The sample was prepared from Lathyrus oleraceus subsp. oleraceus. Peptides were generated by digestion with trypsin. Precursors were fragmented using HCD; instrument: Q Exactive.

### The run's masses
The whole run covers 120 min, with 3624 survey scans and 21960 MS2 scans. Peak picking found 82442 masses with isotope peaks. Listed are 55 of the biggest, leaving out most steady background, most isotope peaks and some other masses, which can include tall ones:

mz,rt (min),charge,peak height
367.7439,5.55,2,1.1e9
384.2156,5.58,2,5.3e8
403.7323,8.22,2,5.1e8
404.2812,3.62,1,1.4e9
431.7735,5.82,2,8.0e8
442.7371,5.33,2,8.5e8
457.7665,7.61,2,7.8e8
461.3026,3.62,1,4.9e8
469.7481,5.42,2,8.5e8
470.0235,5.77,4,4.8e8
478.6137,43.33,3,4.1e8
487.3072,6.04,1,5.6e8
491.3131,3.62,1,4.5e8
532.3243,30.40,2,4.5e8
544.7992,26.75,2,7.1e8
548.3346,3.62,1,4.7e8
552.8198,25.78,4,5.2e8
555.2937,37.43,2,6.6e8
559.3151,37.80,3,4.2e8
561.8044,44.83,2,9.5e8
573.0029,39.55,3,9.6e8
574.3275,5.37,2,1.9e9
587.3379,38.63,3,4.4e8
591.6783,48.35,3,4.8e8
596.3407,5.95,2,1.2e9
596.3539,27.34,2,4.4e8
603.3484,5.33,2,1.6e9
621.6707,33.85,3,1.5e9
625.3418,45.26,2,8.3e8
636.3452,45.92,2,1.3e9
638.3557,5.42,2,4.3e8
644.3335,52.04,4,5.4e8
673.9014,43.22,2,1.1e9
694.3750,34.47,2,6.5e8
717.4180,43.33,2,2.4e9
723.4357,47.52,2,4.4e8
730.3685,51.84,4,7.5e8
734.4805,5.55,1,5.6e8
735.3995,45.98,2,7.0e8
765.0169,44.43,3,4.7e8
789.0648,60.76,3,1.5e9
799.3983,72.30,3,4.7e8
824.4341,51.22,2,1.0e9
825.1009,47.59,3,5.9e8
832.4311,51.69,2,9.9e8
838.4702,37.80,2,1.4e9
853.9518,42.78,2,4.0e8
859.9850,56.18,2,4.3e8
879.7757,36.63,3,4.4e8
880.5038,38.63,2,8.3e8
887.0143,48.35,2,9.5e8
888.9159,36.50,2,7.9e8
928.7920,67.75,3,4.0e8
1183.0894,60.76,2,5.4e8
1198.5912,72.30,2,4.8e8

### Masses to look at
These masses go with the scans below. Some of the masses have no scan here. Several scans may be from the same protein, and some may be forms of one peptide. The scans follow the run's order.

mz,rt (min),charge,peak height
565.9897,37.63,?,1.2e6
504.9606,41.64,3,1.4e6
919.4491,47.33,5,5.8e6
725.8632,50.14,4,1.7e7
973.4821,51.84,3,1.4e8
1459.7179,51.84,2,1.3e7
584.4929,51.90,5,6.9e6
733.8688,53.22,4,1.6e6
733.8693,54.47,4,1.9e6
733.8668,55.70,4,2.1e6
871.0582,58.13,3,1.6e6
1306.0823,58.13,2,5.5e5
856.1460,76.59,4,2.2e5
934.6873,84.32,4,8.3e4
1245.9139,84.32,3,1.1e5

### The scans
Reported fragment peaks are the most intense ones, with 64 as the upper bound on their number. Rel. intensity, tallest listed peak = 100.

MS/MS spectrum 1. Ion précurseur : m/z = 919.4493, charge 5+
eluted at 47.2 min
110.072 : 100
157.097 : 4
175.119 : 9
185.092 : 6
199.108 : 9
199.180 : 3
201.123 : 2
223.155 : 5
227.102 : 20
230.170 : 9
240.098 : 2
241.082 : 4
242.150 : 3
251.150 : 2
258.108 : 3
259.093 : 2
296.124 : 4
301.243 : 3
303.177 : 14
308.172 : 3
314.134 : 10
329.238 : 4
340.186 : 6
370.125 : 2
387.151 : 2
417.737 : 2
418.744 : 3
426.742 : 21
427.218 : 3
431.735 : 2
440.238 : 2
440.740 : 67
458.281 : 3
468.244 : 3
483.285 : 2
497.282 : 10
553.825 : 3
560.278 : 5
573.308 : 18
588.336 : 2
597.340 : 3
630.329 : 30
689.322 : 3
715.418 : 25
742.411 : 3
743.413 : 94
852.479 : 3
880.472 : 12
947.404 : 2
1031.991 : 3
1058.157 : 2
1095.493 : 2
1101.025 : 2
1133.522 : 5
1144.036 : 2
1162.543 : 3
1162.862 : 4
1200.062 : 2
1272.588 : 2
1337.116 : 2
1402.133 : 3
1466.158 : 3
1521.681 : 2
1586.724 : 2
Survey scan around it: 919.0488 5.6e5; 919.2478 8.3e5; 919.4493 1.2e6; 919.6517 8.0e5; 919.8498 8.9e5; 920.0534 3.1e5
Top hit: [TMT6plex]-VEDGLHIISPELQEEEEQSHSQRK[TMT6plex]EEEEEEQEQR at M+2
Reliability: almost certain, 98%
From: Cupin type-1 domain-containing protein (KIW84_063801, A0A9D4W9W0)
Marked peaks: [(110.072, "imm(H)"), (743.413, "b5"), (440.740, "b6++"), (630.329, "b4"), (715.418, "a5"), (227.102, "internal-PE"), (573.308, "b3"), (303.177, "y2"), (880.472, "b6"), (497.282, "b7++"), (314.134, "internal-SPE"), (175.119, "y1"), (230.170, "whole tag"), (199.108, "internal-PE-CO"), (340.186, "internal-PEL"), (185.092, "internal-SP"), (1133.522, "y25+++"), (560.278, "y4"), (223.155, "internal-LH-CO"), (241.082, "internal-EE-H2O"), (296.124, "internal-SPE-H2O"), (329.238, "b1"), (157.097, "internal-SP-CO"), (242.150, "internal-LQ"), (689.322, "y5"), (852.479, "a6"), (308.172, "internal-GLH"), (553.825, "b8++"), (1031.991, "y14++"), (597.340, "b9++"), (468.244, "internal-PELQ"), (258.108, "internal-QE"), (458.281, "b2"), (1466.158, "y21++"), (427.218, "internal-ISPE"), (301.243, "a1"), (251.150, "internal-LH"), (947.404, "y7"), (1058.157, "y23+++"), (201.123, "internal-IS"), (1272.588, "y18++"), (588.336, "b9-H2O++"), (259.093, "internal-EE"), (431.735, "b6-H2O++"), (1521.681, "y22-NH3++"), (240.098, "internal-QE-H2O"), (387.151, "internal-QEE"), (1144.036, "y16++"), (1586.724, "y23++"), (1337.116, "y19++")]

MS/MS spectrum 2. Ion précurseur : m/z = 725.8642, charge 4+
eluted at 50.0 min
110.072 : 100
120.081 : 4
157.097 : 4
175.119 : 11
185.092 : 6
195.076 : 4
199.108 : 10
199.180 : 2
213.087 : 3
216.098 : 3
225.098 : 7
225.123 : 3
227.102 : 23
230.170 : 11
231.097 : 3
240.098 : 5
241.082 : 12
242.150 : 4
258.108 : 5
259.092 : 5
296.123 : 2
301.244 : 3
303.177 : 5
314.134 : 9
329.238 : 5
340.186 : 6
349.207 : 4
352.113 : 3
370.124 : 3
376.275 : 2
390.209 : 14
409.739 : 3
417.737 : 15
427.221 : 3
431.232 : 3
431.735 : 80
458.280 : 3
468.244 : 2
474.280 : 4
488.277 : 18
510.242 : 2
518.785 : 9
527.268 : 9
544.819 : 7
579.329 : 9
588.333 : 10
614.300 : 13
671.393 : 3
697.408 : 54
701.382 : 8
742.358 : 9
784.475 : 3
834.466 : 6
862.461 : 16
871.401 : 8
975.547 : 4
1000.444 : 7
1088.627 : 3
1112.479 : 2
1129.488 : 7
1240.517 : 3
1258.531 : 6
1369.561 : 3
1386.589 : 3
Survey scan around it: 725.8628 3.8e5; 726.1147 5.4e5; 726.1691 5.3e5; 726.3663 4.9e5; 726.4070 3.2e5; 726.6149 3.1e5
Top hit: [TMT6plex]-VED[Dehydrated]GLHIISPELQEEEEQSHSQR
Reliability: more likely than not, 80%
From: Cupin type-1 domain-containing protein (KIW84_063801, A0A9D4W9W0), if the peptide is right
Marked peaks: [(110.072, "imm(H)"), (431.735, "b6++"), (227.102, "internal-PE"), (488.277, "b7++"), (862.461, "b6"), (390.209, "y3"), (614.300, "y5"), (241.082, "internal-EE-H2O"), (230.170, "whole tag"), (175.119, "y1"), (199.108, "internal-PE-CO"), (588.333, "b9++"), (314.134, "internal-SPE"), (579.329, "b9-H2O++"), (742.358, "y6"), (527.268, "y4"), (701.382, "b11++"), (871.401, "y7"), (544.819, "b8++"), (1000.444, "y8"), (225.098, "internal-SH"), (1129.488, "y9"), (340.186, "internal-PEL"), (185.092, "internal-SP"), (834.466, "a6"), (1258.531, "y10"), (329.238, "b1"), (259.092, "internal-EE"), (240.098, "internal-QE-H2O"), (258.108, "internal-QE"), (303.177, "y2"), (242.150, "internal-LQ"), (975.547, "b7"), (157.097, "internal-SP-CO"), (216.098, "internal-QS"), (1386.589, "y11"), (1369.561, "y11-NH3"), (1240.517, "y10-H2O"), (1088.627, "b8"), (427.221, "internal-ISPE"), (231.097, "internal-EE-CO"), (301.244, "a1"), (458.280, "b2"), (468.244, "internal-PELQ"), (296.123, "internal-SPE-H2O"), (510.242, "y4-NH3")]

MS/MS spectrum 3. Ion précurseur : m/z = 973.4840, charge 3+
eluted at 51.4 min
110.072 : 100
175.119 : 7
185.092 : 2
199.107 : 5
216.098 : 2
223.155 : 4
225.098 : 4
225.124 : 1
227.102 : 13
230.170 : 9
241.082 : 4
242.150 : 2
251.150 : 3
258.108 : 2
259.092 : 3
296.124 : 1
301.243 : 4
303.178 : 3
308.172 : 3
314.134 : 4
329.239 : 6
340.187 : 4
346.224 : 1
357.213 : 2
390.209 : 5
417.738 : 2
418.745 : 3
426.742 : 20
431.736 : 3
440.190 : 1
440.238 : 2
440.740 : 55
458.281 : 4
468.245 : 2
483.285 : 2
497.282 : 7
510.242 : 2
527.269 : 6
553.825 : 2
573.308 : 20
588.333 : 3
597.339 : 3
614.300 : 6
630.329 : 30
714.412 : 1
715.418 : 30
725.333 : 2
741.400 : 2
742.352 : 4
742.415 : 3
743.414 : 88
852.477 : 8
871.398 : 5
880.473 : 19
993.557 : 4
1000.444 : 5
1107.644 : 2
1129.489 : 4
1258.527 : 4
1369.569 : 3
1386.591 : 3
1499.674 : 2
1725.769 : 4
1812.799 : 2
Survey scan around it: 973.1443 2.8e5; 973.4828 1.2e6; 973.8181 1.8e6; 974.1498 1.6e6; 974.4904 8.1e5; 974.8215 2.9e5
Top hit: [TMT6plex]-VEDGLHIISPELQEEEEQSHSQR
Reliability: almost certain, 99%
From: Cupin type-1 domain-containing protein (KIW84_063801, A0A9D4W9W0)
Marked peaks: [(110.072, "imm(H)"), (743.414, "b5"), (440.740, "b6++"), (715.418, "a5"), (630.329, "b4"), (573.308, "b3"), (880.473, "b6"), (227.102, "internal-PE"), (230.170, "whole tag"), (852.477, "a6"), (497.282, "b7++"), (175.119, "y1"), (614.300, "y5"), (329.239, "b1"), (527.269, "y4"), (199.107, "internal-PE-CO"), (390.209, "y3"), (1000.444, "y8"), (871.398, "y7"), (742.352, "y6"), (314.134, "internal-SPE"), (1258.527, "y10"), (458.281, "b2"), (340.187, "internal-PEL"), (301.243, "a1"), (223.155, "internal-LH-CO"), (993.557, "b7"), (1129.489, "y9"), (225.098, "internal-SH"), (1725.769, "y14"), (241.082, "internal-EE-H2O"), (251.150, "internal-LH"), (588.333, "b9-H2O++"), (597.339, "b9++"), (308.172, "internal-GLH"), (1386.591, "y11"), (303.178, "y2"), (259.092, "internal-EE"), (431.736, "b6-H2O++"), (1369.569, "y11-NH3"), (185.092, "internal-SP"), (1499.674, "y12"), (468.245, "internal-PELQ"), (553.825, "b8++"), (1812.799, "y15"), (242.150, "internal-LQ"), (725.333, "y6-NH3"), (258.108, "internal-QE"), (510.242, "y4-NH3"), (216.098, "internal-QS"), (296.124, "internal-SPE-H2O"), (440.190, "internal-QSHS")]

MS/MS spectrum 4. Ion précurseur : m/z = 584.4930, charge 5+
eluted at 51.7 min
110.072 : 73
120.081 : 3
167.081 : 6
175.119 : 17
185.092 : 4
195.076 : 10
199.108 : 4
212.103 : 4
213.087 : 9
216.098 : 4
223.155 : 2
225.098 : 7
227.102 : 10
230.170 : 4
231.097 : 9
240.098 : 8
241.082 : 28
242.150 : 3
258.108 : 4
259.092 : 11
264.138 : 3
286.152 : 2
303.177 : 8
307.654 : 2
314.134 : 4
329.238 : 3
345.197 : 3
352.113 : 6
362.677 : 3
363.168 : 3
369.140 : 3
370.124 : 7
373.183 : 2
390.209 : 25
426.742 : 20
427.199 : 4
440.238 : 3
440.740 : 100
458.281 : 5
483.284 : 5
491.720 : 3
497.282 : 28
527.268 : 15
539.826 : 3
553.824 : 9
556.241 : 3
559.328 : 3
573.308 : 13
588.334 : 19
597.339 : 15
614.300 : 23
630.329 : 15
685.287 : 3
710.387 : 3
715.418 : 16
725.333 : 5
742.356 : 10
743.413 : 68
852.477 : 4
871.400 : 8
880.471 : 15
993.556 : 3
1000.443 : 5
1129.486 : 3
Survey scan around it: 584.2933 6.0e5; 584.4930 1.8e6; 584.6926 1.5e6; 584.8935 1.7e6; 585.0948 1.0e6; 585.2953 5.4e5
Same neutral mass as scan 3, in a different charge state and at about the same time. Recurring here: that scan's y2, y3, y4, y5, y6, y7, y8 and y9.
Top hit: [TMT6plex]-VEDGLHIISPELQEEEEQSHSQR
Reliability: almost certain, 99%
From: Cupin type-1 domain-containing protein (KIW84_063801, A0A9D4W9W0)
Marked peaks: [(440.740, "b6++"), (110.072, "imm(H)"), (743.413, "b5"), (241.082, "internal-EE-H2O"), (497.282, "b7++"), (390.209, "y3"), (614.300, "y5"), (588.334, "b9-H2O++"), (175.119, "y1"), (715.418, "a5"), (527.268, "y4"), (630.329, "b4"), (880.471, "b6"), (597.339, "b9++"), (573.308, "b3"), (259.092, "internal-EE"), (227.102, "internal-PE"), (742.356, "y6"), (231.097, "internal-EE-CO"), (553.824, "b8++"), (871.400, "y7"), (303.177, "y2"), (240.098, "internal-QE-H2O"), (225.098, "internal-SH"), (167.081, "internal-SP-H2O"), (1000.443, "y8"), (458.281, "b2"), (725.333, "y6-NH3"), (427.199, "y7-H2O++"), (258.108, "internal-QE"), (230.170, "whole tag"), (199.108, "internal-PE-CO"), (314.134, "internal-SPE"), (185.092, "internal-SP"), (852.477, "a6"), (216.098, "internal-QS"), (710.387, "b11++"), (993.556, "b7"), (264.138, "y4++"), (363.168, "y6-NH3++"), (685.287, "y11-NH3++"), (329.238, "b1"), (491.720, "y8-H2O++"), (1129.486, "y9"), (556.241, "y9-H2O++"), (362.677, "y6-H2O++"), (242.150, "internal-LQ"), (286.152, "y2-NH3"), (307.654, "y5++"), (373.183, "y3-NH3")]

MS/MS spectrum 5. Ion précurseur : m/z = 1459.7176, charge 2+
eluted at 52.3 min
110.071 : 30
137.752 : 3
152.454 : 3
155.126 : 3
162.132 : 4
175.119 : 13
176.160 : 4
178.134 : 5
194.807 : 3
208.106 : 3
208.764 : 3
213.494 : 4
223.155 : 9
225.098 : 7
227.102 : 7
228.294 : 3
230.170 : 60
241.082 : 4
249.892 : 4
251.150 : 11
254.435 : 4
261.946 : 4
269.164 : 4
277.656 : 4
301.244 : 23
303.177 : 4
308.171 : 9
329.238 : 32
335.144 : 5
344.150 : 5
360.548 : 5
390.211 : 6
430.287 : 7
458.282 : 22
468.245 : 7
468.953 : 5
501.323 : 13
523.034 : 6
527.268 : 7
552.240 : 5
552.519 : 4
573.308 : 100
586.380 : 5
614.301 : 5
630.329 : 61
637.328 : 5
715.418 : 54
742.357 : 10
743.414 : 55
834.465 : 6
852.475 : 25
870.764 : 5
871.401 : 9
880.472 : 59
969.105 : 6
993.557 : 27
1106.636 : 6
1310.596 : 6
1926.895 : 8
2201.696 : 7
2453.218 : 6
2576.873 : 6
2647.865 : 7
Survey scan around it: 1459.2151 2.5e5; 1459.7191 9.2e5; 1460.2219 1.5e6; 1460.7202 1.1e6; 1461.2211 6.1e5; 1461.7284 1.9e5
Same neutral mass as scan 4, in a different charge state. The peaks in common include that scan's b7, y1, y2, y3, y4, y5, y6 and y7.
Top hit: [TMT6plex]-VEDGLHIISPELQEEEEQSHSQR
Reliability: almost certain, 99%
From: Cupin type-1 domain-containing protein (KIW84_063801, A0A9D4W9W0)
Marked peaks: [(573.308, "b3"), (630.329, "b4"), (230.170, "whole tag"), (880.472, "b6"), (743.414, "b5"), (715.418, "a5"), (329.238, "b1"), (110.071, "imm(H)"), (993.557, "b7"), (852.475, "a6"), (301.244, "a1"), (458.282, "b2"), (175.119, "y1"), (251.150, "internal-LH"), (742.357, "y6"), (308.171, "internal-GLH"), (223.155, "internal-LH-CO"), (871.401, "y7"), (225.098, "internal-SH"), (227.102, "internal-PE"), (527.268, "y4"), (430.287, "a2"), (468.245, "internal-PELQ"), (1106.636, "b8"), (390.211, "y3"), (614.301, "y5"), (303.177, "y2")]

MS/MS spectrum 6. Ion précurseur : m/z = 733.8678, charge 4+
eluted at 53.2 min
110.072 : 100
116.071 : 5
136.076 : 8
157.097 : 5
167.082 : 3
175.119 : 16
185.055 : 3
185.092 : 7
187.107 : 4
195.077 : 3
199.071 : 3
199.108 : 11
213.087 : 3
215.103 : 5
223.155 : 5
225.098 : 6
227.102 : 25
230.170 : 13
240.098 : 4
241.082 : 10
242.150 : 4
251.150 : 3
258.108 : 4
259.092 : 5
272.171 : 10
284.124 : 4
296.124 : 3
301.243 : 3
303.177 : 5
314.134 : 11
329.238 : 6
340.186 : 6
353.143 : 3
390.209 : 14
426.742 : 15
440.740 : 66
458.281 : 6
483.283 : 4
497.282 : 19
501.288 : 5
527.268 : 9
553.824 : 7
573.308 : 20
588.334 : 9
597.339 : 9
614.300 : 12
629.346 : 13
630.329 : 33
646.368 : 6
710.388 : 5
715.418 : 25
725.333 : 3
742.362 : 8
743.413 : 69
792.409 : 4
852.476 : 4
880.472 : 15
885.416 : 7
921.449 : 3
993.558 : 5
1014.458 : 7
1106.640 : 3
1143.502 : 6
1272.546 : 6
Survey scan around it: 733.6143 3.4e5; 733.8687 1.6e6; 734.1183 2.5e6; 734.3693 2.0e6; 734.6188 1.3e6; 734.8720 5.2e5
Compared with scan 3, the neutral mass is about 14.01 Da heavier. Shared peaks include that scan's b8++, b9++, y1, y2, y3, y4, y5 and y6. Moved by the same mass: scan 3's y7 to 885.416, y8 to 1014.458, y9 to 1143.502, y10 to 1272.546.
Top hit: [TMT6plex]-VEDGLHIISPELQEEEE[Methyl]QSHSQR
Reliability: highly likely, 85%
From: Cupin type-1 domain-containing protein (KIW84_063801, A0A9D4W9W0)
Marked peaks: [(110.072, "imm(H)"), (743.413, "b5"), (440.740, "b6++"), (630.329, "b4"), (715.418, "a5"), (227.102, "internal-PE"), (573.308, "b3"), (497.282, "b7++"), (175.119, "y1"), (880.472, "b6"), (390.209, "y3"), (230.170, "whole tag"), (614.300, "y5"), (314.134, "internal-SPE"), (199.108, "internal-PE-CO"), (241.082, "internal-EE-H2O"), (588.334, "b9-H2O++"), (527.268, "y4"), (597.339, "b9++"), (742.362, "y6"), (885.416, "y7"), (553.824, "b8++"), (185.092, "internal-SP"), (1014.458, "y8"), (225.098, "internal-SH"), (340.186, "internal-PEL"), (1272.546, "y10"), (458.281, "b2"), (329.238, "b1"), (1143.502, "y9"), (710.388, "b11++"), (223.155, "internal-LH-CO"), (993.558, "b7"), (303.177, "y2"), (259.092, "internal-EE"), (157.097, "internal-SP-CO"), (242.150, "internal-LQ"), (258.108, "internal-QE"), (852.476, "a6"), (240.098, "internal-QE-H2O"), (296.124, "internal-SPE-H2O"), (301.243, "a1"), (725.333, "y6-NH3"), (1106.640, "b8"), (251.150, "internal-LH"), (167.082, "internal-SP-H2O")]

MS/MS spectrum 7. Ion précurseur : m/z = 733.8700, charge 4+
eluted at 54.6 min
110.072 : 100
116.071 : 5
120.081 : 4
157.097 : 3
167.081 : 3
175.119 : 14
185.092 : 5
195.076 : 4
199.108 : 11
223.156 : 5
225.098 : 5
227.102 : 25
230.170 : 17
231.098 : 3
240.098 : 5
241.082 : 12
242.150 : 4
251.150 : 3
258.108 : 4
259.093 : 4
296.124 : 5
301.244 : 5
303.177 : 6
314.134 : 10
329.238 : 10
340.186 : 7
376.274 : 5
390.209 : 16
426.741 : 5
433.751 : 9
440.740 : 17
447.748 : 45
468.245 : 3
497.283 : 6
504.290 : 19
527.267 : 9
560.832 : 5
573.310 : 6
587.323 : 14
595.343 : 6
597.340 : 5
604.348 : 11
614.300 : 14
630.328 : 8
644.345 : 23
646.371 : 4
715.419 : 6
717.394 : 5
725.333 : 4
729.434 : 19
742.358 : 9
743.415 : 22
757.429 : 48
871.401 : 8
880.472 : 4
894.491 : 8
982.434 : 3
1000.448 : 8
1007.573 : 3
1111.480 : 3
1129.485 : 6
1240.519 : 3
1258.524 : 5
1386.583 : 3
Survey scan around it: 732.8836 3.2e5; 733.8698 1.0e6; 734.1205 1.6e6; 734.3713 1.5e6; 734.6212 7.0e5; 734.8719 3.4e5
Top hit: not identified

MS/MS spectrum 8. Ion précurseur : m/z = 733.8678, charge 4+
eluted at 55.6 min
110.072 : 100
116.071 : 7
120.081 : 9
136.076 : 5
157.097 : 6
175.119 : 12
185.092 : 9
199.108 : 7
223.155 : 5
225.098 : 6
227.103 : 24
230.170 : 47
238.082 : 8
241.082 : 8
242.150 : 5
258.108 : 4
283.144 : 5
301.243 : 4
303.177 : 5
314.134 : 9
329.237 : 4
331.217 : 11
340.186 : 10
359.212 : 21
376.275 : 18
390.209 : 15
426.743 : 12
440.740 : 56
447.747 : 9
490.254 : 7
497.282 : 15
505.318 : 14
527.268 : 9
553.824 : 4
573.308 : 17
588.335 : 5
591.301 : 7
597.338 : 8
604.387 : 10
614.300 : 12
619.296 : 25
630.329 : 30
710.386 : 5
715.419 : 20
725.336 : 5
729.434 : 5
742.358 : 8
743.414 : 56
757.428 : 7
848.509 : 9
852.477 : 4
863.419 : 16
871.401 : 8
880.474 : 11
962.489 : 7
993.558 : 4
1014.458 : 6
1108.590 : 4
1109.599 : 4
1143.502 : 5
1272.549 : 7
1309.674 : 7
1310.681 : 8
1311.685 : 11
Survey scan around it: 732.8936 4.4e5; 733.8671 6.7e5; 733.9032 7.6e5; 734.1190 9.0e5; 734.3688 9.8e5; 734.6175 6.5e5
Same precursor as scan 6, but 2 min later. A modification may sit on another residue here, which would move the fragments between the two sites. Recurring here: scan 6's y2, y3, y4, y5, y6, y8, y9 and y10.
Top hit: [TMT6plex]-VEDGLHIISPELQEEE[Methyl]EQSHSQR
Reliability: more likely than not, 80%
From: Cupin type-1 domain-containing protein (KIW84_063801, A0A9D4W9W0), if the peptide is right
Marked peaks: [(110.072, "imm(H)"), (440.740, "b6++"), (743.414, "b5"), (230.170, "whole tag"), (630.329, "b4"), (227.103, "internal-PE"), (715.419, "a5"), (573.308, "b3"), (497.282, "b7++"), (390.209, "y3"), (175.119, "y1"), (614.300, "y5"), (880.474, "b6"), (340.186, "internal-PEL"), (185.092, "internal-SP"), (314.134, "internal-SPE"), (527.268, "y4"), (871.401, "y7"), (742.358, "y6"), (597.338, "b9++"), (199.108, "internal-PE-CO"), (1272.549, "y10"), (225.098, "internal-SH"), (1014.458, "y8"), (157.097, "internal-SP-CO"), (588.335, "b9-H2O++"), (242.150, "internal-LQ"), (710.386, "b11++"), (725.336, "y6-NH3"), (303.177, "y2"), (1143.502, "y9"), (553.824, "b8++"), (301.243, "a1"), (993.558, "b7"), (258.108, "internal-QE"), (329.237, "b1"), (852.477, "a6")]

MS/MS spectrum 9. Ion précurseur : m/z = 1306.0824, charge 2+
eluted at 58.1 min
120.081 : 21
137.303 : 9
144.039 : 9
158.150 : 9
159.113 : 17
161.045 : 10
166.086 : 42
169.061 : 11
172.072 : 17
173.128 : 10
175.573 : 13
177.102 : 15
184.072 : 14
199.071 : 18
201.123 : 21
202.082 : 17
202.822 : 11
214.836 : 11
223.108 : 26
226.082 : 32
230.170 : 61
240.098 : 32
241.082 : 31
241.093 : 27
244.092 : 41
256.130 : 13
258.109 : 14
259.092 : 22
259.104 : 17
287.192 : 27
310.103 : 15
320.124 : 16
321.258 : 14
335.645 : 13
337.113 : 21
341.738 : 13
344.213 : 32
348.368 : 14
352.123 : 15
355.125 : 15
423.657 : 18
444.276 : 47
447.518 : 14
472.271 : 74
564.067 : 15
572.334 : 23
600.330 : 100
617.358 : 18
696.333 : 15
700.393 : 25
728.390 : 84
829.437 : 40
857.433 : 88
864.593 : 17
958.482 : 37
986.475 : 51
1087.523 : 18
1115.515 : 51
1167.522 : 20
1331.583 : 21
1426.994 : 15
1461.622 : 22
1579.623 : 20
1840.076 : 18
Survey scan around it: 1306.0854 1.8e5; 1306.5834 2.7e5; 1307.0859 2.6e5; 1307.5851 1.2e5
Top hit: [TMT6plex]-GGQQQEEESEEQNEGNSVLSGF
Reliability: almost certain, 99%
From: Cupin type-1 domain-containing protein (KIW84_063801, A0A9D4W9W0)
Marked peaks: [(600.330, "b4"), (857.433, "b6"), (728.390, "b5"), (472.271, "b3"), (230.170, "whole tag"), (986.475, "b7"), (1115.515, "b8"), (444.276, "a3"), (166.086, "y1"), (244.092, "internal-NE"), (829.437, "a6"), (958.482, "a7"), (344.213, "b2"), (240.098, "internal-QE-H2O"), (226.082, "internal-NE-H2O"), (241.082, "internal-EE-H2O"), (287.192, "b1"), (241.093, "internal-GNS-H2O"), (223.108, "y2"), (700.393, "a5"), (572.334, "a4"), (259.092, "internal-EE"), (120.081, "imm(F)"), (1331.583, "b10"), (201.123, "internal-LS"), (1087.523, "a8"), (202.082, "internal-NS"), (172.072, "internal-GN"), (259.104, "internal-GNS"), (258.109, "internal-QE"), (184.072, "internal-NS-H2O"), (173.128, "internal-LS-CO")]

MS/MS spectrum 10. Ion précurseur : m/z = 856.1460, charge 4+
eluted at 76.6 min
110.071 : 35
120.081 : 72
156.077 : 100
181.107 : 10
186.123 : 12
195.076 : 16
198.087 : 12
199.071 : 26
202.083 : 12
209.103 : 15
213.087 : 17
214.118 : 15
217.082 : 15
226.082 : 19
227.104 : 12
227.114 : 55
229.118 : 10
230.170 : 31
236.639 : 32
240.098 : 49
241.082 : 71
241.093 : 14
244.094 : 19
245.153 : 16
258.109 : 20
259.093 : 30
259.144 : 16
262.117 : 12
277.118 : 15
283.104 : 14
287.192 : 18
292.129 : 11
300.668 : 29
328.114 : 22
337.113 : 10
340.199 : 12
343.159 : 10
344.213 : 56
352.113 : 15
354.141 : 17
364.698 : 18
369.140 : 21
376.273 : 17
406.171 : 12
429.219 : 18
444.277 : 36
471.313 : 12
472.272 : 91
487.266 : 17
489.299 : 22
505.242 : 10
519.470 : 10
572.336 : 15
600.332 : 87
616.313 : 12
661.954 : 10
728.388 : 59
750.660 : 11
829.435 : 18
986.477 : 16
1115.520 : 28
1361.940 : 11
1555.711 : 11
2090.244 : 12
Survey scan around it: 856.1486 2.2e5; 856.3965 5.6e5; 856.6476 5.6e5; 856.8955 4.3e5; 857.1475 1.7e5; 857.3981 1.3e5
Against scan 9, this peptide measures about 810.40 Da heavier. The peaks in common include scan 9's b1, b2, b3, b4, b5, b7 and b8.
Top hit: [TMT6plex]-GGQQQEEESEEQNEGNSVLSGFNVEFLAH
Reliability: highly likely, 90%
From: Cupin type-1 domain-containing protein (KIW84_063801, A0A9D4W9W0)
Marked peaks: [(156.077, "y1"), (472.272, "b3"), (600.332, "b4"), (120.081, "imm(F)"), (241.082, "internal-EE-H2O"), (728.388, "b5"), (344.213, "b2"), (227.114, "y2"), (240.098, "internal-QE-H2O"), (444.277, "a3"), (110.071, "imm(H)"), (230.170, "whole tag"), (259.093, "internal-EE"), (1115.520, "b8"), (199.071, "internal-ES-H2O"), (258.109, "internal-QE"), (244.094, "internal-NE"), (226.082, "internal-NE-H2O"), (287.192, "b1"), (487.266, "y4"), (986.477, "b7"), (217.082, "internal-ES"), (277.118, "internal-EF"), (209.103, "y2-H2O"), (214.118, "internal-NV"), (572.336, "a4"), (406.171, "internal-SGFN"), (262.117, "internal-FN"), (202.083, "internal-NS"), (340.199, "y3"), (186.123, "internal-NV-CO"), (616.313, "y5"), (292.129, "internal-SGF"), (343.159, "internal-NVE"), (229.118, "internal-VE")]

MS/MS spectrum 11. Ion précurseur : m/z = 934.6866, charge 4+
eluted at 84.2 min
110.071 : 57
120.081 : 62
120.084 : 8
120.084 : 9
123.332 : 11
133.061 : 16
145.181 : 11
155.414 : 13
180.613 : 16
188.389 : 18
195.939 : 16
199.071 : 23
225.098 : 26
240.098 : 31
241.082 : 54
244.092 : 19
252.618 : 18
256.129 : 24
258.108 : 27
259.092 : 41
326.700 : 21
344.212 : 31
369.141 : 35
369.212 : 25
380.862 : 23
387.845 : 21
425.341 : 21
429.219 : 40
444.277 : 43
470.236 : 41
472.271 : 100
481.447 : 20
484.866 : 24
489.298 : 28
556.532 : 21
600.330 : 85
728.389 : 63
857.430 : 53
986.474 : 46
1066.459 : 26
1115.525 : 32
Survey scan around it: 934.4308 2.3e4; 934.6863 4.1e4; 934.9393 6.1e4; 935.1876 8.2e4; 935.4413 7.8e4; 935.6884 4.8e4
Relative to scan 10, the neutral mass is about 314.16 Da heavier. The peaks in common include scan 10's b2, b3, b4, b5, b7 and b8. Moved by the same mass: that scan's y1 to 470.236 (y4 here).
Top hit: [TMT6plex]-GGQQQEEESEEQNEGNSVLSGFNVEFLAHSLN
Reliability: highly likely, 90%
From: Cupin type-1 domain-containing protein (KIW84_063801, A0A9D4W9W0)
Marked peaks: [(472.271, "b3"), (600.330, "b4"), (728.389, "b5"), (120.081, "imm(F)"), (110.071, "imm(H)"), (241.082, "internal-EE-H2O"), (857.430, "b6"), (986.474, "b7"), (444.277, "a3"), (259.092, "internal-EE"), (470.236, "y4"), (1115.525, "b8"), (240.098, "internal-QE-H2O"), (344.212, "b2"), (258.108, "internal-QE"), (225.098, "internal-HS"), (244.092, "internal-NE"), (133.061, "y1")]

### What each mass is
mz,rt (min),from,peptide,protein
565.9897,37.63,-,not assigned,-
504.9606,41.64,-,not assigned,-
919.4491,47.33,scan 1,[TMT6plex]-VEDGLHIISPELQEEEEQSHSQRK[TMT6plex]EEEEEEQEQR at M+2,Cupin type-1 domain-containing protein (A0A9D4W9W0)
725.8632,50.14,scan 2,[TMT6plex]-VED[Dehydrated]GLHIISPELQEEEEQSHSQR (uncertain),"Cupin type-1 domain-containing protein (A0A9D4W9W0), if the peptide is right"
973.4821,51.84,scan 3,[TMT6plex]-VEDGLHIISPELQEEEEQSHSQR,Cupin type-1 domain-containing protein (A0A9D4W9W0)
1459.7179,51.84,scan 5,[TMT6plex]-VEDGLHIISPELQEEEEQSHSQR,Cupin type-1 domain-containing protein (A0A9D4W9W0)
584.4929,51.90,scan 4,[TMT6plex]-VEDGLHIISPELQEEEEQSHSQR,Cupin type-1 domain-containing protein (A0A9D4W9W0)
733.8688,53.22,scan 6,[TMT6plex]-VEDGLHIISPELQEEEE[Methyl]QSHSQR,Cupin type-1 domain-containing protein (A0A9D4W9W0)
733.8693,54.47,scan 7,not assigned,-
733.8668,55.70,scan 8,[TMT6plex]-VEDGLHIISPELQEEE[Methyl]EQSHSQR (uncertain),"Cupin type-1 domain-containing protein (A0A9D4W9W0), if the peptide is right"
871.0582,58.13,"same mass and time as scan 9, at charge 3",[TMT6plex]-GGQQQEEESEEQNEGNSVLSGF,Cupin type-1 domain-containing protein (A0A9D4W9W0)
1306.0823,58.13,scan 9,[TMT6plex]-GGQQQEEESEEQNEGNSVLSGF,Cupin type-1 domain-containing protein (A0A9D4W9W0)
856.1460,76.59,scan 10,[TMT6plex]-GGQQQEEESEEQNEGNSVLSGFNVEFLAH,Cupin type-1 domain-containing protein (A0A9D4W9W0)
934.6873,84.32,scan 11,[TMT6plex]-GGQQQEEESEEQNEGNSVLSGFNVEFLAHSLN,Cupin type-1 domain-containing protein (A0A9D4W9W0)
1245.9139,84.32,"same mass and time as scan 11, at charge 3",[TMT6plex]-GGQQQEEESEEQNEGNSVLSGFNVEFLAHSLN,Cupin type-1 domain-containing protein (A0A9D4W9W0)

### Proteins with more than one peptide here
- Scans 1, 3, 4, 5, 6, 9, 10 and 11: 5 peptides of Cupin type-1 domain-containing protein (KIW84_063801, A0A9D4W9W0). These scans cover residues 215-246 and 268-301 of its 566 residues. Scans 2 and 8 may belong here too.